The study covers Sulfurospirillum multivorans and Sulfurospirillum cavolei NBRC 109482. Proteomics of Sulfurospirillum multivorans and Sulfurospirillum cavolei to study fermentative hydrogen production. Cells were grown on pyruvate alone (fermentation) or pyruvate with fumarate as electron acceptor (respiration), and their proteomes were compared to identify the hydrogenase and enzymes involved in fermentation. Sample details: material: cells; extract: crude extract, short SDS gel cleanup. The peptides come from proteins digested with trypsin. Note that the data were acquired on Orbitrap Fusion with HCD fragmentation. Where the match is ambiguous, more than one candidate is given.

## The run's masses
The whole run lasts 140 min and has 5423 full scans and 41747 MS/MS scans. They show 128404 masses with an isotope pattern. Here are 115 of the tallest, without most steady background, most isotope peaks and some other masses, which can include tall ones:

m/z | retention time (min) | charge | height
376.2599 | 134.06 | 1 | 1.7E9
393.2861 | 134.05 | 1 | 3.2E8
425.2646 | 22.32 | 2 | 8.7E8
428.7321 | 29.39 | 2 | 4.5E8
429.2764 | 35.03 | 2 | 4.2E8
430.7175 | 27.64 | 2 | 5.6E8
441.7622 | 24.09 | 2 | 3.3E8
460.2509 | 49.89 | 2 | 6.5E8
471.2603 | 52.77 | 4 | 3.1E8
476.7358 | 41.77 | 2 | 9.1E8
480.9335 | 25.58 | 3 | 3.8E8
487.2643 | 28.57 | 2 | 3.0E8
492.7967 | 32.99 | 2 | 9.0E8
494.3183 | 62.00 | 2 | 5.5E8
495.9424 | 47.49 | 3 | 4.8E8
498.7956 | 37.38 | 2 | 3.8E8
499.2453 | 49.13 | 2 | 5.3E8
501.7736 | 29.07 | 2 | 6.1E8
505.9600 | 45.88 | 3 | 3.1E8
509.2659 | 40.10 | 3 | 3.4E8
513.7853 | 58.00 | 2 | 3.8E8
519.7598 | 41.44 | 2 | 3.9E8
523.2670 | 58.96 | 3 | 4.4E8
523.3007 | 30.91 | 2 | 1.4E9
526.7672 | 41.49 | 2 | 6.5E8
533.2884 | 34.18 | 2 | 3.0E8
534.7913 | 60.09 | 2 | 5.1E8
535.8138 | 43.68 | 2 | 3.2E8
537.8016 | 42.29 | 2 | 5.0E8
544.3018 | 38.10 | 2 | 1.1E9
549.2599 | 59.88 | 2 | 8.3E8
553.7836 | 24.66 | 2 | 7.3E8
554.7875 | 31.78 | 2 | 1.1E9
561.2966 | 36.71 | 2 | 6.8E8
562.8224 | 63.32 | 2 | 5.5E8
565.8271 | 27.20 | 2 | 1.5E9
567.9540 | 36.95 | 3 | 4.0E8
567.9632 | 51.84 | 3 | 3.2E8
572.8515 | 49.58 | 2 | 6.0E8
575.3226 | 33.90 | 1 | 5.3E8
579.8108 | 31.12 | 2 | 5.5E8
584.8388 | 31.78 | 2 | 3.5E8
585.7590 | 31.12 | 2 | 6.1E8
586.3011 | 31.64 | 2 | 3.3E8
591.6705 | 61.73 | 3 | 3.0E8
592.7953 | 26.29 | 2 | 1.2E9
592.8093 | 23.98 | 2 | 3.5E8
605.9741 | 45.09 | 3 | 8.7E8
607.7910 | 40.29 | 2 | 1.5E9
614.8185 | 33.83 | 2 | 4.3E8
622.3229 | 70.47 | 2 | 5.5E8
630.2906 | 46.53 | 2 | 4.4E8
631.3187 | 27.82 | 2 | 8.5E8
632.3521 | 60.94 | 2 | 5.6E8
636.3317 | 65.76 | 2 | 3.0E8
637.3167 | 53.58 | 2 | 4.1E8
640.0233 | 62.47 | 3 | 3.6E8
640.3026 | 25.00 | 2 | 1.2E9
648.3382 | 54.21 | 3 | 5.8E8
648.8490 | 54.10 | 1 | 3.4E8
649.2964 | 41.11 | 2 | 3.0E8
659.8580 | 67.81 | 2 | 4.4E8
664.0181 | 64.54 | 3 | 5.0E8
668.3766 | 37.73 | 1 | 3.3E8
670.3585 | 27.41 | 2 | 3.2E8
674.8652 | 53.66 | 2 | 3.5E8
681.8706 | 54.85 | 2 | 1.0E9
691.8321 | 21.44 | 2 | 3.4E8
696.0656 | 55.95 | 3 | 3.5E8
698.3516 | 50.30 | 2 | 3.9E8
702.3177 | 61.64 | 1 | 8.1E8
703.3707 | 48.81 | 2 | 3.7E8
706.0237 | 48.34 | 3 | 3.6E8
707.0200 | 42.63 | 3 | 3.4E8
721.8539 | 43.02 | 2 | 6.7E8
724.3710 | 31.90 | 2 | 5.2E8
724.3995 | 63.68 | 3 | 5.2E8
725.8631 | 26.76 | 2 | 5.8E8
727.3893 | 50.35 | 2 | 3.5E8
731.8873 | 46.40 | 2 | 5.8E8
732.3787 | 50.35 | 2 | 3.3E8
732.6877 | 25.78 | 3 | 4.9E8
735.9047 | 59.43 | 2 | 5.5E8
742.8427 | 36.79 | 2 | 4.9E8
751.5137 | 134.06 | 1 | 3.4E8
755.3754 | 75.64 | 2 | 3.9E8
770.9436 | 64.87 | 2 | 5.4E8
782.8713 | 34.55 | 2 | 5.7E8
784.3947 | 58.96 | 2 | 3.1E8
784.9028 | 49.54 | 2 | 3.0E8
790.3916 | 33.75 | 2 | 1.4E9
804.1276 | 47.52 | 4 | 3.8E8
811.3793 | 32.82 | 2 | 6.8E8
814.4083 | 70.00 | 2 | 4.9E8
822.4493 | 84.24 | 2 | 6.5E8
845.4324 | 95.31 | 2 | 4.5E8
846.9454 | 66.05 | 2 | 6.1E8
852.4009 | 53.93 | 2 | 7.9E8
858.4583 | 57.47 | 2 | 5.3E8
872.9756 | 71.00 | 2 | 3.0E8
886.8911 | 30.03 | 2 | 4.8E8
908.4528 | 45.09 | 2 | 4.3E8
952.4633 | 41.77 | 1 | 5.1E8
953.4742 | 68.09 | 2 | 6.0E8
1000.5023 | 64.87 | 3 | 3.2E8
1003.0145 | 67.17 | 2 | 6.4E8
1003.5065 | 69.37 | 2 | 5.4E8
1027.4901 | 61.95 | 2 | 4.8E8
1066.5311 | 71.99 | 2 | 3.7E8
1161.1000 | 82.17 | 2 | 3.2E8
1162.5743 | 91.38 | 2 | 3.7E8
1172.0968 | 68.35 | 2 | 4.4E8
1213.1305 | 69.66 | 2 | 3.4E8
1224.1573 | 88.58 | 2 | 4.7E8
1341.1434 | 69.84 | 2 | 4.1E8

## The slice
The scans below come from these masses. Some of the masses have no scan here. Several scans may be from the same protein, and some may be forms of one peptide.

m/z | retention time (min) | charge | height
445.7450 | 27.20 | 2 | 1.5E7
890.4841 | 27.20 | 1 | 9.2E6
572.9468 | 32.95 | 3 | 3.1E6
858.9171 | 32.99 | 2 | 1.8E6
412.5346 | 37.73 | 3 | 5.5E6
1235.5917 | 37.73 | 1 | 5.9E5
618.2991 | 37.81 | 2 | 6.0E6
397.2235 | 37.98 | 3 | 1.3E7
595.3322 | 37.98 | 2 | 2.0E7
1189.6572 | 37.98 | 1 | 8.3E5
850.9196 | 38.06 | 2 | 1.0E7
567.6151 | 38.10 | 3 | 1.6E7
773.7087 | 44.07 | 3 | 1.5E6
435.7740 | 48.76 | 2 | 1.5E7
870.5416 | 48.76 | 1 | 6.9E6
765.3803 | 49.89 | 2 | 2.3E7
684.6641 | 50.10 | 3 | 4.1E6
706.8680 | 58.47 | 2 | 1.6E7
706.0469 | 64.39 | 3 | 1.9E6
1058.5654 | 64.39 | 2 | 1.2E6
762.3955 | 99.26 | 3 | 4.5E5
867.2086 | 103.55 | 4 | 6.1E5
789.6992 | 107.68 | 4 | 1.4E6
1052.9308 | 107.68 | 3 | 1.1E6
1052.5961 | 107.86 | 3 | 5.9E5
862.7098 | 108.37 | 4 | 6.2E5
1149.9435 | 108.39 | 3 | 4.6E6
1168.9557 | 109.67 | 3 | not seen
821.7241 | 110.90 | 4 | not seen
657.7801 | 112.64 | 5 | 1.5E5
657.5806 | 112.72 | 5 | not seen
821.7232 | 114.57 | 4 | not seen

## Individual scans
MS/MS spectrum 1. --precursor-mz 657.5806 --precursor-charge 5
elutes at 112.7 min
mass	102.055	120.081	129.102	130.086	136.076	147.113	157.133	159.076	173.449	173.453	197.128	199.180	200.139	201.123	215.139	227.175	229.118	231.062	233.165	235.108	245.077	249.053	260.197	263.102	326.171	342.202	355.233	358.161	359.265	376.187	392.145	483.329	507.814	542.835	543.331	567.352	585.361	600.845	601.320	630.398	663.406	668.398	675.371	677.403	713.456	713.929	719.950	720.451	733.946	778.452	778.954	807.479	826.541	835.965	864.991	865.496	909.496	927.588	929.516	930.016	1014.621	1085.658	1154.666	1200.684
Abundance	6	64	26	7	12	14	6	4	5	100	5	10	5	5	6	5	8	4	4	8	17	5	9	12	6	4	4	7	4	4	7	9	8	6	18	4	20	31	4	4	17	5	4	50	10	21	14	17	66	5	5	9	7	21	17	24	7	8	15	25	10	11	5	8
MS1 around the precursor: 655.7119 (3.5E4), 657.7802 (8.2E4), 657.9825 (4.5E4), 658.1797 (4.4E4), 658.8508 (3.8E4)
Peptide candidates:
#1 KALGLFANLRPTAIFDELLDASTLKPEVLK, probability 99%
Fragment ions:
Imm-E	102.055
Imm-F	120.081
y1-H2O	129.102
y1-NH3	130.086
y1	147.113
int. AS	159.076
int. TL-H2O	197.128
int. LL-CO	199.180
b2	200.139
int. LD-CO	201.123
int. TL	215.139
int. LL	227.175
int. LD	229.118
b5-H2O 2+	233.165
int. FD-CO	235.108
int. DE	245.077
y2	260.197
int. FD	263.102
int. PEV	326.171
int. LLD	342.202
int. ALGL	355.233
int. DEL	358.161
y3	359.265
int. IFD	376.187
int. FDE	392.145
b5	483.329
y9 2+	507.814
b10 2+	542.835
y10 2+	543.331
y5-H2O	567.352
y5	585.361
y11 2+	600.845
b6	630.398
b13-H2O 2+	668.398
b13 2+	677.403
y6	713.456
y13 2+	713.929
b14 2+	733.946
y14 2+	778.452
y14 2+ iso1	778.954
b15 2+	807.479
y7	826.541
y15 2+	835.965
b16 2+	864.991
b16 2+ iso1	865.496
y16 2+	909.496
y8	927.588
b17 2+	929.516
b17 2+ iso1	930.016
y9	1014.621
y10	1085.658
y11	1200.684

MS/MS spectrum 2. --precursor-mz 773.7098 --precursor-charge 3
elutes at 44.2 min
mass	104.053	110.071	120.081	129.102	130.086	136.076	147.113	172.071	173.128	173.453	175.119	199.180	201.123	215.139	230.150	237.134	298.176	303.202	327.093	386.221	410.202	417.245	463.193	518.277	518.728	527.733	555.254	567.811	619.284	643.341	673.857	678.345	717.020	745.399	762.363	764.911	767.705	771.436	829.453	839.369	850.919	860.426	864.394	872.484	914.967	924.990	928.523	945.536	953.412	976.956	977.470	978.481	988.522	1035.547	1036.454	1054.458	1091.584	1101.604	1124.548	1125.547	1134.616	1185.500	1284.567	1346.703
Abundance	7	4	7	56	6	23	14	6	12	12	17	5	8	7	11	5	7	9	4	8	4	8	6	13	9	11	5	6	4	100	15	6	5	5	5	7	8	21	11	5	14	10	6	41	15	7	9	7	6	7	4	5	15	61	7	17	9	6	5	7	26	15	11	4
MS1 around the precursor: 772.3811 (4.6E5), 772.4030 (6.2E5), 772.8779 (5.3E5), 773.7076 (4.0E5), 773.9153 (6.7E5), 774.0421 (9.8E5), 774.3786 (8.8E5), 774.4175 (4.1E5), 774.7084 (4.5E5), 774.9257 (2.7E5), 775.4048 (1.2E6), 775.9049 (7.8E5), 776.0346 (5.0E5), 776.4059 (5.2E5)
Peptide candidates:
#1 GNDGFKGYNTMVYTKPEIER, probability 99%
Fragment ions:
Imm-M	104.053
Imm-F	120.081
Imm-Y	136.076
b2	172.071
y1	175.119
int. TK	230.150
b4-NH3	327.093
y6 2+	386.221
y3	417.245
y8 2+	518.277
b10-H2O 2+	518.728
b10 2+	527.733
y9 2+	567.811
b6	619.284
y5	643.341
y17 3+	678.345
precursor-H2O 3+	767.705
y6	771.436
b8	839.369
y14 2+	850.919
y7	872.484
y15 2+	914.967
b9	953.412
y8	1035.547
b10-H2O	1036.454
b10	1054.458
y9	1134.616
b11	1185.500
b12	1284.567
Probably mixed in: SLGSTLKDGQAWGVK (2+, m/z 773.92): y1 147.113, b2 201.123, y3 303.202, y7 745.399, y8 860.426, y9 988.522, y10 1101.604, y13 1346.703

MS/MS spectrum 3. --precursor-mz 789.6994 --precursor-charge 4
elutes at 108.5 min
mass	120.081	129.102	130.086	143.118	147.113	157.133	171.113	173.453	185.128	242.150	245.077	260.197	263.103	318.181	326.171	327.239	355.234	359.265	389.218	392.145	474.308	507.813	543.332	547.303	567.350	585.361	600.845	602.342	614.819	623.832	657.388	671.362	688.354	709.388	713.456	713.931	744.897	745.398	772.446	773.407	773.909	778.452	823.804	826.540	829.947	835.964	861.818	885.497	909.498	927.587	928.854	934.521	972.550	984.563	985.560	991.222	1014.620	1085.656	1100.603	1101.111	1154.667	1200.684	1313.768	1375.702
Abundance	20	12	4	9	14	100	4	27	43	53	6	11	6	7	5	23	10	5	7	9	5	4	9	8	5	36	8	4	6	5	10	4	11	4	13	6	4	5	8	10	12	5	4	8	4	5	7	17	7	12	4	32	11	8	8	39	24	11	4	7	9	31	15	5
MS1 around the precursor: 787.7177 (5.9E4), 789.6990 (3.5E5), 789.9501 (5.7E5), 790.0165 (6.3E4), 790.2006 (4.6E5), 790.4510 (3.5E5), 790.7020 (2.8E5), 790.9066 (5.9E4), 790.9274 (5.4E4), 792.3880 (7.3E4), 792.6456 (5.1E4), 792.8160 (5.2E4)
Compared with scan 1, this peptide measures about 128.10 Da lighter. The peaks in common include scan 1's y10, y10 2+, y11, y11 2+, y13 2+, y14 2+, y15 2+ and y16 2+. Moved by the same mass: that scan's b5 to 355.234 (b4 here).
Peptide candidates:
#1 ALGLFANLRPTAIFDELLDASTLKPEVLK, probability 99%
Fragment ions:
Imm-F	120.081
y1-H2O	129.102
y1-NH3	130.086
int. LG-CO	143.118
y1	147.113
a2	157.133
int. LG	171.113
b2	185.128
b3	242.150
int. DE	245.077
y2	260.197
int. FD	263.103
int. GLF	318.181
int. PEV	326.171
a4	327.239
b4	355.234
y3	359.265
int. GLFA	389.218
int. FDE	392.145
y9 2+	507.813
y10 2+	543.332
y5-H2O	567.350
y5	585.361
y11 2+	600.845
y12 2+	657.388
y6	713.456
y13 2+	713.931
y14 2+	778.452
y22 3+	823.804
y7	826.540
y15 2+	835.964
y23 3+	861.818
y24 3+	885.497
y16 2+	909.498
y8	927.587
y25 3+	934.521
y27 3+	991.222
y9	1014.620
y10	1085.656
y20 2+	1100.603
y20 2+ iso1	1101.111
b11	1154.667
y11	1200.684
y12	1313.768

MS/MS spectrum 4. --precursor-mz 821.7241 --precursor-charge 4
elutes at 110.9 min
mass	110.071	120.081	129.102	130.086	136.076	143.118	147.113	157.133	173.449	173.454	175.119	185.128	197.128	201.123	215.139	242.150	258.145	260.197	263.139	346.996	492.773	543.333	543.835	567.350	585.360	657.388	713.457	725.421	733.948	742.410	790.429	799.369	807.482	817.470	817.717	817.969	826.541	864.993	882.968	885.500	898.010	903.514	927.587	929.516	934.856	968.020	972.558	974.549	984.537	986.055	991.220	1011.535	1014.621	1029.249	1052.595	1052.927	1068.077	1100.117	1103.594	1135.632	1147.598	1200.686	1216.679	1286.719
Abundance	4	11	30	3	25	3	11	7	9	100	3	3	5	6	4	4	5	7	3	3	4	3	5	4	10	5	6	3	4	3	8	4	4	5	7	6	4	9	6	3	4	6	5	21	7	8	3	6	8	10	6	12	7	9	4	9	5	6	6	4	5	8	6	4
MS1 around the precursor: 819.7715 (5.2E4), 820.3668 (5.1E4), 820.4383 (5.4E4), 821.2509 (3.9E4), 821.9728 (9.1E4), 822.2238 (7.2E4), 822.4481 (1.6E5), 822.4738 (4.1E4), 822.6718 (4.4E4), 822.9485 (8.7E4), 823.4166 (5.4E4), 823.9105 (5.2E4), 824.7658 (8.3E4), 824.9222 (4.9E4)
The same neutral mass as scan 1, in a different charge state, but 2 min earlier. The peaks in common include that scan's y2, y5, y6, y7, y8, y9, y10 2+ and y11.
Peptide candidates:
#1 KALGLFANLRPTAIFDELLDASTLKPEVLK, probability 99%
Fragment ions:
Imm-F	120.081
y1-H2O	129.102
y1-NH3	130.086
y1	147.113
int. ALG	242.150
y2	260.197
y10 2+	543.333
y5-H2O	567.350
y5	585.360
y12 2+	657.388
y6	713.457
b14 2+	733.948
b15 2+	807.482
precursor-NH3 4+	817.470
precursor-NH3 4+ iso1	817.717
precursor-NH3 4+ iso2	817.969
y7	826.541
b16 2+	864.993
y24 3+	885.500
y8	927.587
b17 2+	929.516
b18 2+	986.055
y27 3+	991.220
y9	1014.621
y29 3+	1052.595
y29 3+ iso1	1052.927
b20 2+	1100.117
b21 2+	1135.632
y11	1200.686
Probably mixed in: AVDAALEAISEALVSGK (2+, m/z 822.45): y8 790.429, y9 903.514, y10 974.549, y11 1103.594, y12 1216.679

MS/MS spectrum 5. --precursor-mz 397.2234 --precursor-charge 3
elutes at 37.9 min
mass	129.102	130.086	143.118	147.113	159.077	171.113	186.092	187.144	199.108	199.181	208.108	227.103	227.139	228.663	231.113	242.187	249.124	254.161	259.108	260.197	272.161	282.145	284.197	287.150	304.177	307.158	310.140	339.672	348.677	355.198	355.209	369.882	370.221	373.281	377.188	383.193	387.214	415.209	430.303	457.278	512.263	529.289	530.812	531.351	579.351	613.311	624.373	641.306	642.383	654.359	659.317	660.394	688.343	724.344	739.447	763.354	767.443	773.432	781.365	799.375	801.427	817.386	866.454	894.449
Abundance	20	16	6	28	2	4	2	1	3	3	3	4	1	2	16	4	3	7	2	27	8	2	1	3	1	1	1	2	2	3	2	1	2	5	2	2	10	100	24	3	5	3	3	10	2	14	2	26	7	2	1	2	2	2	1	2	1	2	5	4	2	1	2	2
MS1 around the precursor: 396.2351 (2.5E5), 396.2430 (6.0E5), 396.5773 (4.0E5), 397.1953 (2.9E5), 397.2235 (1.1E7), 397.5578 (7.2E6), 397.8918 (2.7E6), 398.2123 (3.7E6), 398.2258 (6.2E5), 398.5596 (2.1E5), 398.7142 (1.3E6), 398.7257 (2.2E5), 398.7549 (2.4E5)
Peptide candidates:
#1 EFRPETGLLK, probability 99%
Fragment ions:
y1-H2O	129.102
y1-NH3	130.086
int. GL-CO	143.118
y1	147.113
int. TG	159.077
int. GL	171.113
y3 2+	187.144
int. PE-CO	199.108
b3-H2O 2+	208.108
int. PE	227.103
y2-H2O	242.187
a2	249.124
int. RP	254.161
b2-H2O	259.108
y2	260.197
int. TGL	272.161
int. GLL	284.197
int. FR	304.177
y7-H2O 2+	370.221
y3	373.281
b3-H2O	415.209
y4	430.303
y8 2+	457.278
b4-H2O	512.263
y9 2+	530.812
y5	531.351
b5-H2O	641.306
y6-H2O	642.383
b5	659.317
y6	660.394
b7-H2O	799.375
b7	817.386

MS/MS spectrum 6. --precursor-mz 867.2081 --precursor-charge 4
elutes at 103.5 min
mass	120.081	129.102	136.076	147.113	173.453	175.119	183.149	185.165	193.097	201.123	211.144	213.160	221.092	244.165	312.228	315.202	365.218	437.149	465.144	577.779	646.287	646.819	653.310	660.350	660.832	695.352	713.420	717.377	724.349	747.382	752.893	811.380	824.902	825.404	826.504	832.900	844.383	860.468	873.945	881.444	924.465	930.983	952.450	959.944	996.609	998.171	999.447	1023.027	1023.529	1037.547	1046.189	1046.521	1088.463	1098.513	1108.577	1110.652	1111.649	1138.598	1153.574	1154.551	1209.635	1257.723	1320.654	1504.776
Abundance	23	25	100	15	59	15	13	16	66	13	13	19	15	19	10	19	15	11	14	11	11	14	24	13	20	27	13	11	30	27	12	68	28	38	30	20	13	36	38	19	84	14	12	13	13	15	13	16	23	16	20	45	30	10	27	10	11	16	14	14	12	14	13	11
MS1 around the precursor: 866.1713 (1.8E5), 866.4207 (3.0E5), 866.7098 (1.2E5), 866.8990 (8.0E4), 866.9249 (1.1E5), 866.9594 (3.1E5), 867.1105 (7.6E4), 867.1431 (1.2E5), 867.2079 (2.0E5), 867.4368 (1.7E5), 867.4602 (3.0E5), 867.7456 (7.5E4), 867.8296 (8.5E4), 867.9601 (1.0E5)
Peptide candidates:
#1 VGLFEPIHGSAPDIAGQGIANPLATILSASM[Oxidation]MLR picked at isotope +2, probability 45%
#2 VGLFEPIHGSAPDIAGQGIANPLATILSASMM[Oxidation]LR picked at isotope +2, probability 40%
Same sequence; the site is what is uncertain.
Fragment ions (top candidate):
Imm-F	120.081
a2	129.102
y1	175.119
int. ASM[Oxidation]M	437.149
y5	653.310
y6-CH4SO	660.350
b13 2+	660.832
b14 2+	717.377
y6	724.349
y7-CH4SO	747.382
b15 2+	752.893
y7	811.380
y8-CH4SO	860.468
b18 2+	873.945
y8	924.465
b21 2+	1023.027
b21 2+ iso1	1023.529
b10	1037.547
b11	1108.577
y10	1138.598
y11	1209.635
b13	1320.654
b15	1504.776

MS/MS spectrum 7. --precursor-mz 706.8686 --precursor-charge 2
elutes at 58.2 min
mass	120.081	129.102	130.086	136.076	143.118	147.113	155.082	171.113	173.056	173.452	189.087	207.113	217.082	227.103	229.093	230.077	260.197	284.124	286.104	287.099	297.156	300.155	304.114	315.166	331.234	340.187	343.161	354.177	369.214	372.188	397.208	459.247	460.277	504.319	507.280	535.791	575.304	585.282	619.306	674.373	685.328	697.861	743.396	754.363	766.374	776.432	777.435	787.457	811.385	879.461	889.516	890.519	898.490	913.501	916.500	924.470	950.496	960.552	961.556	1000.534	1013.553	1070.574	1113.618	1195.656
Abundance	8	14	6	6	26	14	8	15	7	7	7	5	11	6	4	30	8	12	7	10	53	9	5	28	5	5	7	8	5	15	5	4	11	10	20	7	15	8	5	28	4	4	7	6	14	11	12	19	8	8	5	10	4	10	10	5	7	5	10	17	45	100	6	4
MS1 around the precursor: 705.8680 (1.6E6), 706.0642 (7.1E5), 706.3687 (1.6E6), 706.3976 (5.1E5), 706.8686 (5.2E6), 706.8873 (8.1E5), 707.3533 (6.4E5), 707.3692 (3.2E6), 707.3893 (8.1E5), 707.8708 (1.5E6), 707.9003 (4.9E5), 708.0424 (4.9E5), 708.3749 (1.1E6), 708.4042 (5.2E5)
Peptide candidates:
#1 GDGIGPEIVDEAIK, probability 99%
Fragment ions:
y1-H2O	129.102
y1-NH3	130.086
y1	147.113
int. GP	155.082
b2	173.056
int. PE	227.103
b3	230.077
y2	260.197
int. GPE	284.124
a4	315.166
y3	331.234
int. PEI	340.187
b4	343.161
int. IGPE	397.208
y4	460.277
y9 2+	507.280
y10 2+	535.791
y5	575.304
y6	674.373
precursor-H2O 2+	697.861
y7	787.457
y8-H2O	898.490
y8	916.500
y9	1013.553
y10	1070.574
Probably mixed in: GLELSGLNGIHFR (2+, m/z 706.89): b2 171.113, b3 300.155, y3 459.247, y6 743.396, y8 913.501, y9 1000.534, y10 1113.618

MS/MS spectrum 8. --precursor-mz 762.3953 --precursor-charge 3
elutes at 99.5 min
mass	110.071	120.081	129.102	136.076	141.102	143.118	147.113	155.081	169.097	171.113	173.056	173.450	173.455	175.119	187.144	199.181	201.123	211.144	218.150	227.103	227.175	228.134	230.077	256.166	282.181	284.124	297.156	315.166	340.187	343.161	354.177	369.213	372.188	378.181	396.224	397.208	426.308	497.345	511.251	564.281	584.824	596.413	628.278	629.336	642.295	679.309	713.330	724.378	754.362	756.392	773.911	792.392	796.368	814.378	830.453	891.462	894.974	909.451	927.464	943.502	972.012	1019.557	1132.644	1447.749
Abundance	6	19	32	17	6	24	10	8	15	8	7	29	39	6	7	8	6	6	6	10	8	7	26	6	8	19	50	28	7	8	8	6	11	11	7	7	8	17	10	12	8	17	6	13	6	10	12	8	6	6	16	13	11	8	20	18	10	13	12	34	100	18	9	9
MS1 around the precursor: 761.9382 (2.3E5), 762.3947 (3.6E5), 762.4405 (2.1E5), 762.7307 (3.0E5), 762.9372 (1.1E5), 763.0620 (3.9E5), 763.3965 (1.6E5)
Against scan 7, this peptide measures about 872.44 Da heavier. Shared peaks include scan 7's b2, b3, b4 and y1. Moved by the same mass, divided by the ion's charge: scan 7's y2 to 1132.644 (y10 here), y5 to 1447.749 (y13 here), y9 2+ to 943.502 (y17 2+ here), y10 2+ to 972.012 (y18 2+ here).
Peptide candidates:
#1 GDGIGPEIVDEAIKVLDSVC[Carbamidomethyl]AK, probability 99%
Fragment ions:
y1-H2O	129.102
y1	147.113
b2	173.056
y2-NH3	201.123
y2	218.150
int. GIG	228.134
b3	230.077
int. GPE	284.124
a4	315.166
int. PEI	340.187
b4	343.161
y3	378.181
int. IGPE	397.208
y5	564.281
y6	679.309
y13 2+	724.378
precursor-H2O 3+	756.392
y14 2+	773.911
y7	792.392
y15 2+	830.453
y8	891.462
y16 2+	894.974
y17 2+	943.502
y18 2+	972.012
y9	1019.557
y10	1132.644
y13	1447.749

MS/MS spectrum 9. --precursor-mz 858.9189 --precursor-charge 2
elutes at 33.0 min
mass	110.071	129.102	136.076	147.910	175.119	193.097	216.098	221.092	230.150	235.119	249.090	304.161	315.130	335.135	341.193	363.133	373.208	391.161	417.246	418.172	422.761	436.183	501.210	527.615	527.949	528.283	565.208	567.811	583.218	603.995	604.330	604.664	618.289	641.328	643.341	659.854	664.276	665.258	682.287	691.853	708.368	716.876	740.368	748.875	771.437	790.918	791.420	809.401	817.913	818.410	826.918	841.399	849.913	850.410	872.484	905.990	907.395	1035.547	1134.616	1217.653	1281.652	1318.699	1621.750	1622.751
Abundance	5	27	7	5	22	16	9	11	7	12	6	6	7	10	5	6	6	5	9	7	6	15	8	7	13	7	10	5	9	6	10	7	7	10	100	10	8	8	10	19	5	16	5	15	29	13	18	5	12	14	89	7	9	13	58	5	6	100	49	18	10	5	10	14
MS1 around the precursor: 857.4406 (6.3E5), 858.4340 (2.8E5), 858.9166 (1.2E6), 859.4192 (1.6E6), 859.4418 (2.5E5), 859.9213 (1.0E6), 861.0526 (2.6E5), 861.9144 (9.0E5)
Relative to scan 2, this peptide measures about 602.28 Da lighter. The peaks in common include that scan's y1, y3, y5, y6, y7, y8, y9 and y9 2+. Moved by the same mass: that scan's b11 to 583.218 (b5 here), b12 to 682.287 (b6 here).
Peptide candidates:
#1 GYNTM[Oxidation]VYTKPEIER, probability 99%
Fragment ions:
Imm-Y	136.076
y1	175.119
a2	193.097
int. NT	216.098
b2	221.092
int. TK	230.150
int. TM[Oxidation]	249.090
y2	304.161
b3	335.135
int. NTM[Oxidation]	363.133
y3	417.246
b4-H2O	418.172
b4	436.183
y4-H2O	528.283
b5-H2O	565.208
y9 2+	567.811
b5	583.218
b6-CH4SO	618.289
y10 2+	641.328
y5	643.341
y11-CH4SO 2+	659.854
b6-H2O	664.276
b6-NH3	665.258
b6	682.287
y11 2+	691.853
y12-CH4SO 2+	716.876
y12-NH3 2+	740.368
y12 2+	748.875
y6	771.437
precursor-CH4SO 2+	826.918
precursor-H2O 2+	849.913
precursor-NH3 2+	850.410
y7	872.484
y8	1035.547
y9	1134.616
y10-CH4SO	1217.653
y10	1281.652
y11-CH4SO	1318.699

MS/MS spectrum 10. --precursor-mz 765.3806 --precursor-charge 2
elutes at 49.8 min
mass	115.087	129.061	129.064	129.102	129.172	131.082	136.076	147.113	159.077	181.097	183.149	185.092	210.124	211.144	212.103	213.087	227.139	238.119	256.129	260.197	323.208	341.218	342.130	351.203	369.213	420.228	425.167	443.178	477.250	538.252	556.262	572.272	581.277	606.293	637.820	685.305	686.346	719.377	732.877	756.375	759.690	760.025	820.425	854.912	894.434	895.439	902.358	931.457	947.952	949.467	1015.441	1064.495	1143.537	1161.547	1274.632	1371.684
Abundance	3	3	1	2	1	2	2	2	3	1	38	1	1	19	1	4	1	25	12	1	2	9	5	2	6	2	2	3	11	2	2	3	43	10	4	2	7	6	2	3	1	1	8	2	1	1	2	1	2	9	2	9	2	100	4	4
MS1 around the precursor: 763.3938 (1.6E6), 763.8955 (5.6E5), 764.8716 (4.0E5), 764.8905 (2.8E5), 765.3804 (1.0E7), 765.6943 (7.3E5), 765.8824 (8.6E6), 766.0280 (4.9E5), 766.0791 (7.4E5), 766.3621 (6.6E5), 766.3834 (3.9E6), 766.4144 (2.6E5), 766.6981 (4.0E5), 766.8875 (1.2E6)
Peptide candidates:
#1 GTPLPDETIEGC[Carbamidomethyl]LK, probability 99%
Fragment ions:
y1-H2O	129.102
a2	131.082
y1	147.113
b2	159.077
int. PL-CO	183.149
int. PD-CO	185.092
int. PL	211.144
int. PD	213.087
b3-H2O	238.119
b3	256.129
y2	260.197
a4	341.218
int. PDE	342.130
b4-H2O	351.203
b4	369.213
y3	420.228
int. PDET	443.178
y4	477.250
int. PDETI	556.262
y10-H2O 2+	572.272
y10 2+	581.277
y5	606.293
y11 2+	637.820
int. PDETIE	685.305
y12 2+	686.346
y6	719.377
precursor-H2O 2+	756.375
y7	820.425
y8-H2O	931.457
y8	949.467
y9	1064.495
y10-H2O	1143.537
y10	1161.547
y11	1274.632
y12	1371.684

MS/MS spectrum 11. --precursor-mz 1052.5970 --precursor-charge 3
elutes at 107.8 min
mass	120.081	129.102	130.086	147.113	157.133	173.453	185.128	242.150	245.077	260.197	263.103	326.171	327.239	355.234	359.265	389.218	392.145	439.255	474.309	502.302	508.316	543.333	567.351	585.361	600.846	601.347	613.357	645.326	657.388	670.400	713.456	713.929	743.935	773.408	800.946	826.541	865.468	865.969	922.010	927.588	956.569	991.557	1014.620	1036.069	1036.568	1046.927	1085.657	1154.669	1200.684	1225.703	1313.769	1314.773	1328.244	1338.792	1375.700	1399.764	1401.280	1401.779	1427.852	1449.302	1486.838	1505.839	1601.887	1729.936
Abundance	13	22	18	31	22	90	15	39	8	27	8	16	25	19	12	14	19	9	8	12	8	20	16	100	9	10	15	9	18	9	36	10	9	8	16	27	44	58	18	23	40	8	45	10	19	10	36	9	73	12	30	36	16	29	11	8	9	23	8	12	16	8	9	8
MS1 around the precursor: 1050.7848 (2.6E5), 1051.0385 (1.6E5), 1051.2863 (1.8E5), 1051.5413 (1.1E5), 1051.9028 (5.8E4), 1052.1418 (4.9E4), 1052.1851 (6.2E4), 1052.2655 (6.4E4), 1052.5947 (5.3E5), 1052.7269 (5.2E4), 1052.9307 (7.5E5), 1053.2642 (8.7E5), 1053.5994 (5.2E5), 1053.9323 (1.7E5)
Same neutral mass as scan 3, at another charge. Recurring here: scan 3's y9, y10, y10 2+, y11, y11 2+, y12, y12 2+ and y13 2+.
Peptide candidates:
#1 ALGLFANLRPTAIFDELLDASTLKPEVLK, probability 99%
Fragment ions:
Imm-F	120.081
y1-H2O	129.102
y1-NH3	130.086
y1	147.113
a2	157.133
b2	185.128
b3	242.150
int. DE	245.077
y2	260.197
int. FD	263.103
int. PEV	326.171
a4	327.239
b4	355.234
y3	359.265
int. GLFA	389.218
int. FDE	392.145
int. PEVL	439.255
a5	474.309
b5	502.302
y10 2+	543.333
y5-H2O	567.351
y5	585.361
y11 2+	600.846
y11 2+ iso1	601.347
b12 2+	613.357
int. PTAIFD	645.326
y12 2+	657.388
y6	713.456
y13 2+	713.929
b15 2+	800.946
y7	826.541
b16 2+	865.468
b16 2+ iso1	865.969
b17 2+	922.010
y8	927.588
b9	956.569
y9	1014.620
b19 2+	1036.069
b19 2+ iso1	1036.568
precursor-NH3 3+	1046.927
y10	1085.657
b11	1154.669
y11	1200.684
b12	1225.703
y12	1313.769
y12 iso1	1314.773
b13	1338.792
y25 2+	1401.280
y25 2+ iso1	1401.779
y26-NH3 2+	1449.302
b16	1729.936

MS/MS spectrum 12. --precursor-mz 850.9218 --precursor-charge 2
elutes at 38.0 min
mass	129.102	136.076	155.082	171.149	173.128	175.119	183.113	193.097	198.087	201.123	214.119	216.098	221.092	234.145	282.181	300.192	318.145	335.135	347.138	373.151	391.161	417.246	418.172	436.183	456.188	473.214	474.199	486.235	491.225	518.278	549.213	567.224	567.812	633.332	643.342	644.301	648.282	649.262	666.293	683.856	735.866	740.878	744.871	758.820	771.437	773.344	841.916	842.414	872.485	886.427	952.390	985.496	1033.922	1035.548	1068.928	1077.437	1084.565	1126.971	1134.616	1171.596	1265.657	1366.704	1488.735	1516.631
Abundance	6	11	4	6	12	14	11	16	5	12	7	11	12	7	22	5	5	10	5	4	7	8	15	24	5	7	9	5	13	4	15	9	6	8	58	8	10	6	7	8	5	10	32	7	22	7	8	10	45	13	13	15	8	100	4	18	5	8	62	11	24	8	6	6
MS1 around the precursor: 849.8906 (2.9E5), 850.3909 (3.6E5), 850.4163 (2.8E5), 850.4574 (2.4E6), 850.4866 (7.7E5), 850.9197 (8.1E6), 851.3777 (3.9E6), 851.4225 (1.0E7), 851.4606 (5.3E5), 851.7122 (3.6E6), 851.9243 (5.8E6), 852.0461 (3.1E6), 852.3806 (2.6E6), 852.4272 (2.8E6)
Compared with scan 9, the neutral mass is about 15.99 Da lighter. The peaks in common include scan 9's y1, y3, y5, y6, y7, y8, y9 and y9 2+. Moved by the same mass, divided by the ion's charge: that scan's b5 to 567.224, b6 to 666.293, y10 to 1265.657, y10 2+ to 633.332, y11 2+ to 683.856.
Peptide candidates:
#1 GYNTMVYTKPEIER, probability 99%
Fragment ions:
Imm-Y	136.076
y1	175.119
a2	193.097
int. NT-H2O	198.087
int. NT	216.098
b2	221.092
b3	335.135
int. NTM	347.138
y3	417.246
b4-H2O	418.172
b4	436.183
y8 2+	518.278
b5-H2O	549.213
b5	567.224
y9 2+	567.812
y10 2+	633.332
y5	643.342
b6-H2O	648.282
b6-NH3	649.262
b6	666.293
y11 2+	683.856
y12 2+	740.878
y6	771.437
precursor-H2O 2+	841.916
precursor-NH3 2+	842.414
y7	872.485
y8	1035.548
y9	1134.616
y10	1265.657
y11	1366.704

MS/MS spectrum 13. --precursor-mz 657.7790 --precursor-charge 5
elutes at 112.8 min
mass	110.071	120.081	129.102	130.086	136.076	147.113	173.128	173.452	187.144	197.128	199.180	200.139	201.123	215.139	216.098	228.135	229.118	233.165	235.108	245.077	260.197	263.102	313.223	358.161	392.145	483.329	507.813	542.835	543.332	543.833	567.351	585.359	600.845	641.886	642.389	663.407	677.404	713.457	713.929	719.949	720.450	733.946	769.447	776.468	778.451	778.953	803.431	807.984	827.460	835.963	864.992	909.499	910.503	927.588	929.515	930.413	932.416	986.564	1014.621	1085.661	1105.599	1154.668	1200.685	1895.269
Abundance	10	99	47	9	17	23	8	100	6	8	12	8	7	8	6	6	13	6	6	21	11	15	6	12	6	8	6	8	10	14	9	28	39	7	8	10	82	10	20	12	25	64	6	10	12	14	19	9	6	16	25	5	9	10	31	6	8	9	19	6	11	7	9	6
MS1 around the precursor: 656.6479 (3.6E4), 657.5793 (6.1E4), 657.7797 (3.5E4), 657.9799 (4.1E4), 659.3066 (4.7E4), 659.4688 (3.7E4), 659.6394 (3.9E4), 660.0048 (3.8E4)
Peptide candidates:
#1 KALGLFANLRPTAIFDELLDASTLKPEVLK picked at isotope +1, probability 99%
Fragment ions:
Imm-F	120.081
y1-H2O	129.102
y1-NH3	130.086
y1	147.113
int. TL-CO	187.144
int. TL-H2O	197.128
b2	200.139
int. LD-CO	201.123
int. TL	215.139
int. NL	228.135
int. LD	229.118
b5-H2O 2+	233.165
int. FD-CO	235.108
int. DE	245.077
y2	260.197
int. FD	263.102
b3	313.223
int. DEL	358.161
int. FDE	392.145
b5	483.329
y9 2+	507.813
b10 2+	542.835
y10 2+	543.332
y10 2+ iso1	543.833
y5-H2O	567.351
y5	585.359
y11 2+	600.845
b12 2+	641.886
b12 2+ iso1	642.389
b13 2+	677.404
y6	713.457
y13 2+	713.929
b14 2+	733.946
y14-H2O 2+	769.447
y14 2+	778.451
y14 2+ iso1	778.953
y15 2+	835.963
b16 2+	864.992
y16 2+	909.499
y8	927.588
b17 2+	929.515
y9	1014.621
y10	1085.661
y11	1200.685

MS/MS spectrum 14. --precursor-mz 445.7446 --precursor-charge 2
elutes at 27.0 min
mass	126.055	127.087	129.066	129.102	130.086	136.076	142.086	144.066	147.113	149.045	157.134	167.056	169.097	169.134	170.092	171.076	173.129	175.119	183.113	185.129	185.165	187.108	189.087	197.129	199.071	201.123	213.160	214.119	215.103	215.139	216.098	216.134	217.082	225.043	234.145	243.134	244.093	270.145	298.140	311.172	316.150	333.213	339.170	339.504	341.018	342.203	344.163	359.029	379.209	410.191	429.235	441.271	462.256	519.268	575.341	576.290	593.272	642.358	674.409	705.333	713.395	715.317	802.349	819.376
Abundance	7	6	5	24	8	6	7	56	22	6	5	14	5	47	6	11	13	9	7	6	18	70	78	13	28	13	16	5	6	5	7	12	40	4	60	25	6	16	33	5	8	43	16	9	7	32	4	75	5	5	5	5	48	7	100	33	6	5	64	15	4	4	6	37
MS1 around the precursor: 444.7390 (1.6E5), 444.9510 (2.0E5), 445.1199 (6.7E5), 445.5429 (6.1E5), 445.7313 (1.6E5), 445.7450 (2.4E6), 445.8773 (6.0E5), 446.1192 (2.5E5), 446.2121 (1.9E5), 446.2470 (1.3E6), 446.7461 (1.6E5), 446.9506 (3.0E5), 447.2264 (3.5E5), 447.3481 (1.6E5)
Peptide candidates:
#1 DTVIEVSK, probability 99%
Fragment ions:
y1-H2O	129.102
y1-NH3	130.086
y1	147.113
int. VS-H2O	169.097
int. TV-CO	173.129
int. TV-H2O	183.113
int. VI-CO	185.165
int. VS	187.108
a2	189.087
b2-H2O	199.071
int. TV	201.123
int. VI	213.160
int. IE-CO	215.139
y2-H2O	216.134
b2	217.082
y2	234.145
int. IE	243.134
b3-H2O	298.140
b3	316.150
y3	333.213
int. VIE	342.203
b4	429.235
int. VIEV	441.271
y4	462.256
y5	575.341
y6	674.409

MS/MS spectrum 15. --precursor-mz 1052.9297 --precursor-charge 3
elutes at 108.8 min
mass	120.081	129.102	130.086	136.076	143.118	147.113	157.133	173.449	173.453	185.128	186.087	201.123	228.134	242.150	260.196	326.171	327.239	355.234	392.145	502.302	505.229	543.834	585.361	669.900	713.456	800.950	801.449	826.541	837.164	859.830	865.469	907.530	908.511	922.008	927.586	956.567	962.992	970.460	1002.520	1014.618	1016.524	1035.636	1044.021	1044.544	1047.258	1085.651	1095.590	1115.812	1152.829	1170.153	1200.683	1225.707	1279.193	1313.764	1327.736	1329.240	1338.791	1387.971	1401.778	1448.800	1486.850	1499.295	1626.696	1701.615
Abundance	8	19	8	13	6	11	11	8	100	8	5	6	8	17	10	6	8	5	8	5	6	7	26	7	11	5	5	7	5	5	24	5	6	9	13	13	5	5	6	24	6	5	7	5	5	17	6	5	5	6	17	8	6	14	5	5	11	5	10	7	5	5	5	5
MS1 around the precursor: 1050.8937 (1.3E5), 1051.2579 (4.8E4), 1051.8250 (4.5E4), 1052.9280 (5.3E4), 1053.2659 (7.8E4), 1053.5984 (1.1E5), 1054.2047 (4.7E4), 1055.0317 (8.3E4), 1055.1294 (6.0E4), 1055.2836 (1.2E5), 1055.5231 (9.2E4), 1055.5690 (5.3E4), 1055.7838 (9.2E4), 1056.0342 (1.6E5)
Peptide candidates:
#1 ALGLFANLRPTAIFDELLDASTLKPEVLK picked at isotope +1, probability 99%
Fragment ions:
Imm-F	120.081
y1-H2O	129.102
y1-NH3	130.086
y1	147.113
a2	157.133
b2	185.128
int. AN	186.087
int. NL	228.134
b3	242.150
y2	260.196
int. PEV	326.171
a4	327.239
b4	355.234
int. FDE	392.145
b5	502.302
int. IFDE	505.229
y5	585.361
b13 2+	669.900
y6	713.456
b15 2+	800.950
b15 2+ iso1	801.449
y7	826.541
b16 2+	865.469
b17 2+	922.008
y8	927.586
b9	956.567
y9	1014.618
y10	1085.651
y21-NH3 2+	1170.153
y11	1200.683
b12	1225.707
y12	1313.764
y24 2+	1327.736
b13	1338.791
b27 2+	1448.800

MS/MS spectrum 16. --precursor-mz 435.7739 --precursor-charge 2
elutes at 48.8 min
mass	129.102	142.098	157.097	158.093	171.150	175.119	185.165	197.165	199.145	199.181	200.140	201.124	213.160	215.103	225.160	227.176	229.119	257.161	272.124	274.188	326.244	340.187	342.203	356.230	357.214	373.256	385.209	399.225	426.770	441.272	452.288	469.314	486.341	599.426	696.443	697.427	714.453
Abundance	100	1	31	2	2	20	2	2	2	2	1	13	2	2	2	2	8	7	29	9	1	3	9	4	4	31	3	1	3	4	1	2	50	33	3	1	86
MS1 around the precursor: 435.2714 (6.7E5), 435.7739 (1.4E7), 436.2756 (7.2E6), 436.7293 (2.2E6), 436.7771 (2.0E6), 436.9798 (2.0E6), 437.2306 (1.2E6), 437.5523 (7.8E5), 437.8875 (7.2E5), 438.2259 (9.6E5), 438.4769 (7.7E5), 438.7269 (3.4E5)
Peptide candidates:
#1 GVDLLVVR, probability 99%
Fragment ions:
a2	129.102
b2	157.097
y1-NH3	158.093
int. VV-CO	171.150
y1	175.119
int. LV-CO	185.165
int. VV	199.145
int. LL-CO	199.181
int. DL-CO	201.124
int. LV	213.160
int. VD	215.103
int. LL	227.176
int. DL	229.119
y2-NH3	257.161
b3	272.124
y2	274.188
int. LLV	326.244
int. DLL	342.203
y3-NH3	356.230
a4	357.214
y3	373.256
b4	385.209
precursor-H2O 2+	426.770
int. VDLL	441.272
y4-NH3	469.314
y4	486.341
y5	599.426
y6-NH3	697.427
y6	714.453

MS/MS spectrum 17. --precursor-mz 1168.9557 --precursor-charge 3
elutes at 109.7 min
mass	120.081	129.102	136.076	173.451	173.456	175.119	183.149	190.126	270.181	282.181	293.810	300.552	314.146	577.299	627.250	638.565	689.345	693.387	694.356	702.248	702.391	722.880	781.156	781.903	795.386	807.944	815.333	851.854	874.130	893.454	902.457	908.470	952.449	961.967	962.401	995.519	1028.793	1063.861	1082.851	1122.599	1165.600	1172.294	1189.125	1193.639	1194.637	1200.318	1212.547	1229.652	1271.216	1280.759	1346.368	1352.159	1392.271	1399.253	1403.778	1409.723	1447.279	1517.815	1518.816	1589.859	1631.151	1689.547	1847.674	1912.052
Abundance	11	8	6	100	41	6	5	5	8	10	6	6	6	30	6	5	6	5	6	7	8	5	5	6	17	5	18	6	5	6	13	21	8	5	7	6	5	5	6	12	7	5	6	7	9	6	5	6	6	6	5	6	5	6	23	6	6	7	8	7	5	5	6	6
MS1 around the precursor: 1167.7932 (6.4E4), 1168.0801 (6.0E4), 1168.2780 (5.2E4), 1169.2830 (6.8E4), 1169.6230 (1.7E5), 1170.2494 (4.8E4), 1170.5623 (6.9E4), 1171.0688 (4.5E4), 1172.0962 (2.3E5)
Peptide candidates:
#1 VGLFEPIH[Carbamidomethyl]GSAPDIAGQGIANPLATILSASMMLR, probability 40%
Fragment ions:
Imm-F	120.081
a2	129.102
y1	175.119
b3	270.181
int. PLA	282.181
int. AGQG	314.146
b13 2+	689.345
y13-H2O 2+	693.387
y13 2+	702.391
y7	795.386
b18-H2O 2+	893.454
b18 2+	902.457
y8	908.470
y10	1122.599
b11	1165.600
y11	1193.639
y11 iso1	1194.637
b28 2+	1399.253
y13	1403.778
y14	1517.815
y14 iso1	1518.816

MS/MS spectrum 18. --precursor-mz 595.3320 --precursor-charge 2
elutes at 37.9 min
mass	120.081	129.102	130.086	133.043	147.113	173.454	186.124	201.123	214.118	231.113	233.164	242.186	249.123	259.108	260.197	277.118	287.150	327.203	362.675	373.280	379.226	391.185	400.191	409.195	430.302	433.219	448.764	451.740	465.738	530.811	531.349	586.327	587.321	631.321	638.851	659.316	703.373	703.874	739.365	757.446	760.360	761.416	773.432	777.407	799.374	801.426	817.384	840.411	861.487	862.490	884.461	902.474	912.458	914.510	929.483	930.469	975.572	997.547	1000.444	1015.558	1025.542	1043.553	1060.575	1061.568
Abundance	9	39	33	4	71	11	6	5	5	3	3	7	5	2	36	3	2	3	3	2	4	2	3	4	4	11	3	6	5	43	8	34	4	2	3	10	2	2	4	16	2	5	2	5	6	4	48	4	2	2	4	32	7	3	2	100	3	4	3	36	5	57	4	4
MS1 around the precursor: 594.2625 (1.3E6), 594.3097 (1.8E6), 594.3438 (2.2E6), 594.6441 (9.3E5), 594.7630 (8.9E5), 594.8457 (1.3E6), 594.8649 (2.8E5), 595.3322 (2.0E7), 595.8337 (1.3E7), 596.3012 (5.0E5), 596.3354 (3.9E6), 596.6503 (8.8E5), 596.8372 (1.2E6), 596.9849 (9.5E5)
Same neutral mass as scan 5, at another charge and at about the same time. Shared peaks include scan 5's b5, b7, y1, y2, y3, y4, y5 and y9 2+.
Peptide candidates:
#1 EFRPETGLLK, probability 99%
Fragment ions:
Imm-F	120.081
y1-H2O	129.102
y1-NH3	130.086
y1	147.113
y2-H2O	242.186
a2	249.123
b2-H2O	259.108
y2	260.197
b2	277.118
y3	373.280
y7 2+	379.226
b7-H2O 2+	400.191
b7 2+	409.195
y4	430.302
b3	433.219
y8-NH3 2+	448.764
b8 2+	465.738
y9 2+	530.811
y5	531.349
precursor-H2O 2+	586.327
a5	631.321
b5	659.316
y7	757.446
b6	760.360
b7-H2O	799.374
b7	817.384
a8	902.474
b8-H2O	912.458
b8	930.469
a9	1015.558
b9-H2O	1025.542
b9	1043.553

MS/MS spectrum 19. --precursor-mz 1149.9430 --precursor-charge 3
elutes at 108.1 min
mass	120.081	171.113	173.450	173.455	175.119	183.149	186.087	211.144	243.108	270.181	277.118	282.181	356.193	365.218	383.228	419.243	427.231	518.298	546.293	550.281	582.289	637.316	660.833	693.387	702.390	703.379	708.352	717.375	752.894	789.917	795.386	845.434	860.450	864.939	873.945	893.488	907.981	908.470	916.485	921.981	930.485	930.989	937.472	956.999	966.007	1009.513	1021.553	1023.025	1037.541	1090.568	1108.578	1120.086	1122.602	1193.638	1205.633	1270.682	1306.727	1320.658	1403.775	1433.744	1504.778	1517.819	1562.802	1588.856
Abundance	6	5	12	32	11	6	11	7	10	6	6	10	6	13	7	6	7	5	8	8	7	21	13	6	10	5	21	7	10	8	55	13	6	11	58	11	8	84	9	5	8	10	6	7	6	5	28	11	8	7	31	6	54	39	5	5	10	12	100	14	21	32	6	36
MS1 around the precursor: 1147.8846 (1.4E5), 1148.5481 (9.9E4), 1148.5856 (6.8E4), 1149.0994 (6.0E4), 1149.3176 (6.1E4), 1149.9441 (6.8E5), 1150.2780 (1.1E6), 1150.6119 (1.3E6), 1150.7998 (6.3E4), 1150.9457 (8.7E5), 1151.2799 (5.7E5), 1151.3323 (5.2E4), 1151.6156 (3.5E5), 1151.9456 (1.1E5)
Peptide candidates:
#1 VGLFEPIHGSAPDIAGQGIANPLATILSASMMLR, probability 99%
Fragment ions:
Imm-F	120.081
int. GL	171.113
y1	175.119
int. PI-CO	183.149
int. GQ	186.087
int. PI	211.144
int. GQG	243.108
b3	270.181
int. FE	277.118
int. PLA	282.181
int. GQGI	356.193
int. PLAT	383.228
y3	419.243
a5	518.298
b5	546.293
y4	550.281
int. PDIAGQ	582.289
y5	637.316
b13 2+	660.833
y13-H2O 2+	693.387
y13 2+	702.390
y6	708.352
b14 2+	717.375
b15 2+	752.894
y7	795.386
b17 2+	845.434
b18-H2O 2+	864.939
b18 2+	873.945
b8	893.488
y8	908.470
b19-NH3 2+	921.981
b19 2+	930.485
b19 2+ iso1	930.989
b20-H2O 2+	956.999
b20 2+	966.007
y9	1021.553
b21 2+	1023.025
b10	1037.541
b11-H2O	1090.568
b11	1108.578
y10	1122.602
y11	1193.638
b12	1205.633
b26 2+	1270.682
y12	1306.727
b13	1320.658
y13	1403.775
b14	1433.744
b15	1504.778
y14	1517.819
y15	1588.856

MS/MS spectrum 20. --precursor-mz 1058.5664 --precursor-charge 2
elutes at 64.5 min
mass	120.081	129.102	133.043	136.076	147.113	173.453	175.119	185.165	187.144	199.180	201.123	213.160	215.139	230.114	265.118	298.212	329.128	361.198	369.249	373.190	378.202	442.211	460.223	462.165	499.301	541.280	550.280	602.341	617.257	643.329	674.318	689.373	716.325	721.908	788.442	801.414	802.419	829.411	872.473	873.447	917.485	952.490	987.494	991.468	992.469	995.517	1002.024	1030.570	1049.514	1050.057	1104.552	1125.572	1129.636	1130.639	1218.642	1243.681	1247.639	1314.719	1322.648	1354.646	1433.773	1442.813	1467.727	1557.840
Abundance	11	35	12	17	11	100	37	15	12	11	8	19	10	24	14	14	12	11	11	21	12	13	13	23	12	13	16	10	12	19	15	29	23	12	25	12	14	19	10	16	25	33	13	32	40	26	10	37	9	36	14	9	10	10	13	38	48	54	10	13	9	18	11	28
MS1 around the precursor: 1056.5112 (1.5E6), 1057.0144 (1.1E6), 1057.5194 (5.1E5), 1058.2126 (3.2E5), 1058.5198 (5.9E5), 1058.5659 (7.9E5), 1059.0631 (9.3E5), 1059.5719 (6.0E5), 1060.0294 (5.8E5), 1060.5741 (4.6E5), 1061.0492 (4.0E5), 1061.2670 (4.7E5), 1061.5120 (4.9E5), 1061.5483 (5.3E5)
Peptide candidates:
#1 IVC[Carbamidomethyl]SVDKANVLEVSQLWR, probability 99%
Fragment ions:
Imm-C(cam)	133.043
y1	175.119
a2	185.165
b2	213.160
y2	361.198
b3	373.190
b4-H2O	442.211
b4	460.223
int. C[Carbamidomethyl]SVD	462.165
b5-H2O	541.280
y4	602.341
b6	674.318
y5	689.373
y12 2+	721.908
y6	788.442
b7	802.419
y15 2+	872.473
b8	873.447
y7	917.485
y16 2+	952.490
b9	987.494
y17 2+	1002.024
y8	1030.570
precursor-NH3 2+	1050.057
y9	1129.636
y9 iso1	1130.639
y10	1243.681
y11	1314.719
y12	1442.813
y13	1557.840

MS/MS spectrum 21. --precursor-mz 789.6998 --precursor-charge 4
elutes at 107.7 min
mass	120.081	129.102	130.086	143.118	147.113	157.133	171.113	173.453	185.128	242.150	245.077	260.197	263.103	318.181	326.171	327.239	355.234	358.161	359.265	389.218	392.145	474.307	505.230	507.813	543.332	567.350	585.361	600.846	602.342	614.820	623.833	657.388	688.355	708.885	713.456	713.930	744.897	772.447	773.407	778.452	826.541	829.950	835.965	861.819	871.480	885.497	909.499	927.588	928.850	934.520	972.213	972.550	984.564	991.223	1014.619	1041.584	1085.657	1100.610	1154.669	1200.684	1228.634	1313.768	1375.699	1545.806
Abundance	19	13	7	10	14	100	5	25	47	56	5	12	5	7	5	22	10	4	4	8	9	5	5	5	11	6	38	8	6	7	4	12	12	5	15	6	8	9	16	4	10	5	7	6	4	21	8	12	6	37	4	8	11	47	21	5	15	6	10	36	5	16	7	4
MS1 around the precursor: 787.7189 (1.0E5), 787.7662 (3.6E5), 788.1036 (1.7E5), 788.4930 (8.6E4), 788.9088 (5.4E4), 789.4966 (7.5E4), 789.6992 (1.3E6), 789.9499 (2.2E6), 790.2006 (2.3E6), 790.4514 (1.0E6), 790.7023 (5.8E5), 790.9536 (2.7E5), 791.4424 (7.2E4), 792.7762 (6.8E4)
Same neutral mass as scan 11, at another charge and at about the same time. The peaks in common include that scan's y9, y10, y10 2+, y11, y11 2+, y12, y12 2+ and y13 2+.
Peptide candidates:
#1 ALGLFANLRPTAIFDELLDASTLKPEVLK, probability 99%
Fragment ions:
Imm-F	120.081
y1-H2O	129.102
y1-NH3	130.086
int. LG-CO	143.118
y1	147.113
a2	157.133
int. LG	171.113
b2	185.128
b3	242.150
int. DE	245.077
y2	260.197
int. FD	263.103
int. GLF	318.181
int. PEV	326.171
a4	327.239
b4	355.234
int. DEL	358.161
y3	359.265
int. GLFA	389.218
int. FDE	392.145
int. IFDE	505.230
y9 2+	507.813
y10 2+	543.332
y5-H2O	567.350
y5	585.361
y11 2+	600.846
y12 2+	657.388
y6	713.456
y13 2+	713.930
y14 2+	778.452
y7	826.541
y15 2+	835.965
y23 3+	861.819
y24 3+	885.497
y16 2+	909.499
y8	927.588
y25 3+	934.520
y26 3+	972.213
y26 3+ iso1	972.550
y27 3+	991.223
y9	1014.619
y10	1085.657
y20 2+	1100.610
b11	1154.669
y11	1200.684
y12	1313.768

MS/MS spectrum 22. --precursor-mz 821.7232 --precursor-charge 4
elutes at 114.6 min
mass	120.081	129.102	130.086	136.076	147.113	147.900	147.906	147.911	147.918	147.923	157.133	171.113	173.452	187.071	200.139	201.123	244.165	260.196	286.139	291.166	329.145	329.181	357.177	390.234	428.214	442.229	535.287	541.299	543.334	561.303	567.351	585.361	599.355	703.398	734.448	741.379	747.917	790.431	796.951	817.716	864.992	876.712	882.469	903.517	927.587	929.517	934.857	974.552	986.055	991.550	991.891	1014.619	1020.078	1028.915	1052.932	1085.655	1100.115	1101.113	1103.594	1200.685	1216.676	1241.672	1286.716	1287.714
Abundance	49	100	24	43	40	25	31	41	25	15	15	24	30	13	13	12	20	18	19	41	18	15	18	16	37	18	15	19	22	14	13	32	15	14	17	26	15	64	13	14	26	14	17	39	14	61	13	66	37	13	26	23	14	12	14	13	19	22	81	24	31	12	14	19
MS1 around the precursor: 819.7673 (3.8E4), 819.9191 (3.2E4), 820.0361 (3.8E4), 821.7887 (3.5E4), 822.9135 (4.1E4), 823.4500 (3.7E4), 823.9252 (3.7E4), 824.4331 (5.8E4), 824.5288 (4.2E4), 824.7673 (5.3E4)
The same neutral mass as scan 1, in a different charge state, but 2 min later. Recurring here: that scan's y1, y2, y5, y8, y9, y10, y10 2+ and y11.
Peptide candidates:
#1 KALGLFANLRPTAIFDELLDASTLKPEVLK, probability 90%
Fragment ions:
Imm-F	120.081
y1-H2O	129.102
y1-NH3	130.086
y1	147.113
b2	200.139
y2	260.196
y10 2+	543.334
y5-H2O	567.351
y5	585.361
b16 2+	864.992
y8	927.587
b17 2+	929.517
b18 2+	986.055
y9	1014.619
y28 3+	1028.915
y10	1085.655
b20 2+	1100.115
y11	1200.685
Probably mixed in: AVDAALEAISEALVSGK (2+, m/z 822.45): b2 171.113, b3 286.139, y3 291.166, b4 357.177, y4 390.234, b5 428.214, b6 541.299, y7 703.398, b8 741.379, y8 790.431, y9 903.517, y10 974.552, y11 1103.594, y12 1216.676, y13 1287.714

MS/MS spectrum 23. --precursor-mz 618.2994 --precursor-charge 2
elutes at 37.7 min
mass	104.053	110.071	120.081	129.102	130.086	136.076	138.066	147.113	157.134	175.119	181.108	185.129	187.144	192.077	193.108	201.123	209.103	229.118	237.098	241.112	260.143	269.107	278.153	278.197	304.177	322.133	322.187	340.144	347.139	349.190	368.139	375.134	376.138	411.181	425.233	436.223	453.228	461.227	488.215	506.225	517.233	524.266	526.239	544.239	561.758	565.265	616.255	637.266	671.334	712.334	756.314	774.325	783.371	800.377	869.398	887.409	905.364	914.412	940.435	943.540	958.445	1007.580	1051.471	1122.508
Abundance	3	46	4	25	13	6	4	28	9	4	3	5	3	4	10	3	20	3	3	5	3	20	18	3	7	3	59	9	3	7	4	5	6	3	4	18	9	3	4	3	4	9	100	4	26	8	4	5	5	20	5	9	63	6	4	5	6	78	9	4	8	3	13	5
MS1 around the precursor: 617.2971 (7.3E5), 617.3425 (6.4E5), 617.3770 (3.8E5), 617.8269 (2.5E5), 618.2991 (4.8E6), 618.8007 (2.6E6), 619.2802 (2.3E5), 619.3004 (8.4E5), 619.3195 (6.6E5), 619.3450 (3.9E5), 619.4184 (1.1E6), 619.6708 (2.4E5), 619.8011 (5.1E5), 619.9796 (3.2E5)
Peptide candidates:
#1 IAHMAFESAMK, probability 99%
Fragment ions:
Imm-M	104.053
Imm-H	110.071
Imm-F	120.081
y1-H2O	129.102
y1-NH3	130.086
y1	147.113
a2	157.134
int. AH-CO	181.108
b2	185.129
int. AH	209.103
int. HM-CO	241.112
y2-H2O	260.143
int. HM	269.107
y2	278.153
b3-H2O	304.177
b3	322.187
int. AHM	340.144
y3	349.190
int. AHMA	411.181
a4	425.233
y4	436.223
b4	453.228
y9-H2O 2+	517.233
b5	524.266
y9 2+	526.239
y10 2+	561.758
y5	565.265
b6	671.334
y6	712.334
y7	783.371
b7	800.377
b8-H2O	869.398
b8	887.409
y8	914.412
b9-H2O	940.435
b9	958.445
y9	1051.471
y10	1122.508

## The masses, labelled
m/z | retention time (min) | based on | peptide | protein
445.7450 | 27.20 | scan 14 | DTVIEVSK | leuB
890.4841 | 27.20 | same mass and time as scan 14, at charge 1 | DTVIEVSK | leuB
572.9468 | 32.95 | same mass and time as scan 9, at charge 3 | GYNTM[Oxidation]VYTKPEIER | leuB
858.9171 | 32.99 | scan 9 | GYNTM[Oxidation]VYTKPEIER | leuB
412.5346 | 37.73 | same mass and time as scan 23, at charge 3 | IAHMAFESAMK | leuB
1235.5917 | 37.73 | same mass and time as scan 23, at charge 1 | IAHMAFESAMK | leuB
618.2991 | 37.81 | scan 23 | IAHMAFESAMK | leuB
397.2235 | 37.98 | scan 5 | EFRPETGLLK | leuB
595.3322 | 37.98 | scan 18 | EFRPETGLLK | leuB
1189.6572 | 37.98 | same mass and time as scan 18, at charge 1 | EFRPETGLLK | leuB
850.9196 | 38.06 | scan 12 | GYNTMVYTKPEIER | leuB
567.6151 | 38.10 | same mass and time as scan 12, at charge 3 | GYNTMVYTKPEIER | leuB
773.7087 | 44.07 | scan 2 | GNDGFKGYNTMVYTKPEIER | leuB
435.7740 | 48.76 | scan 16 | GVDLLVVR | leuB
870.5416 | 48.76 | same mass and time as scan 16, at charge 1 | GVDLLVVR | leuB
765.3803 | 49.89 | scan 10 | GTPLPDETIEGC[Carbamidomethyl]LK | leuB
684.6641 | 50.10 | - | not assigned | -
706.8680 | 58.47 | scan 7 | GDGIGPEIVDEAIK | leuB
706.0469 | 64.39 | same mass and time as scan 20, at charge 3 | IVC[Carbamidomethyl]SVDKANVLEVSQLWR | leuB
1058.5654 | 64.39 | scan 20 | IVC[Carbamidomethyl]SVDKANVLEVSQLWR | leuB
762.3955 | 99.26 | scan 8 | GDGIGPEIVDEAIKVLDSVC[Carbamidomethyl]AK | leuB
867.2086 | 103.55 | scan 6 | VGLFEPIHGSAPDIAGQGIANPLATILSASM[Oxidation]MLR picked at isotope +2 (site uncertain) | leuB
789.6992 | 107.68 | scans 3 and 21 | ALGLFANLRPTAIFDELLDASTLKPEVLK | leuB
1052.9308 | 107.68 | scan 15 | ALGLFANLRPTAIFDELLDASTLKPEVLK picked at isotope +1 | leuB
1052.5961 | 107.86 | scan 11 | ALGLFANLRPTAIFDELLDASTLKPEVLK | leuB
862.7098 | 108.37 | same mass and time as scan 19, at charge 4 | VGLFEPIHGSAPDIAGQGIANPLATILSASMMLR | leuB
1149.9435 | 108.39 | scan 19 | VGLFEPIHGSAPDIAGQGIANPLATILSASMMLR | leuB
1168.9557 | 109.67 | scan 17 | VGLFEPIH[Carbamidomethyl]GSAPDIAGQGIANPLATILSASMMLR (only a guess) | leuB, if the peptide is right
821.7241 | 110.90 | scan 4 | KALGLFANLRPTAIFDELLDASTLKPEVLK | leuB
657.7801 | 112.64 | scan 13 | KALGLFANLRPTAIFDELLDASTLKPEVLK picked at isotope +1 | leuB
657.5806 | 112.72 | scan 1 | KALGLFANLRPTAIFDELLDASTLKPEVLK | leuB
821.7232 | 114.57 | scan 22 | KALGLFANLRPTAIFDELLDASTLKPEVLK | leuB

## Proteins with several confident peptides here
- Scans 1, 2, 3, 4, 5, 6, 7, 8, 9, 10, 11, 12, 13, 14, 15, 16, 18, 19, 20, 21, 22 and 23: 13 peptides of 3-isopropylmalate dehydrogenase (leuB, A0AA86AN23). These scans cover residues 12-33, 54-67, 87-96, 99-136, 149-179, 183-208 and 270-303 of its 357 residues. Scan 17 may belong here too.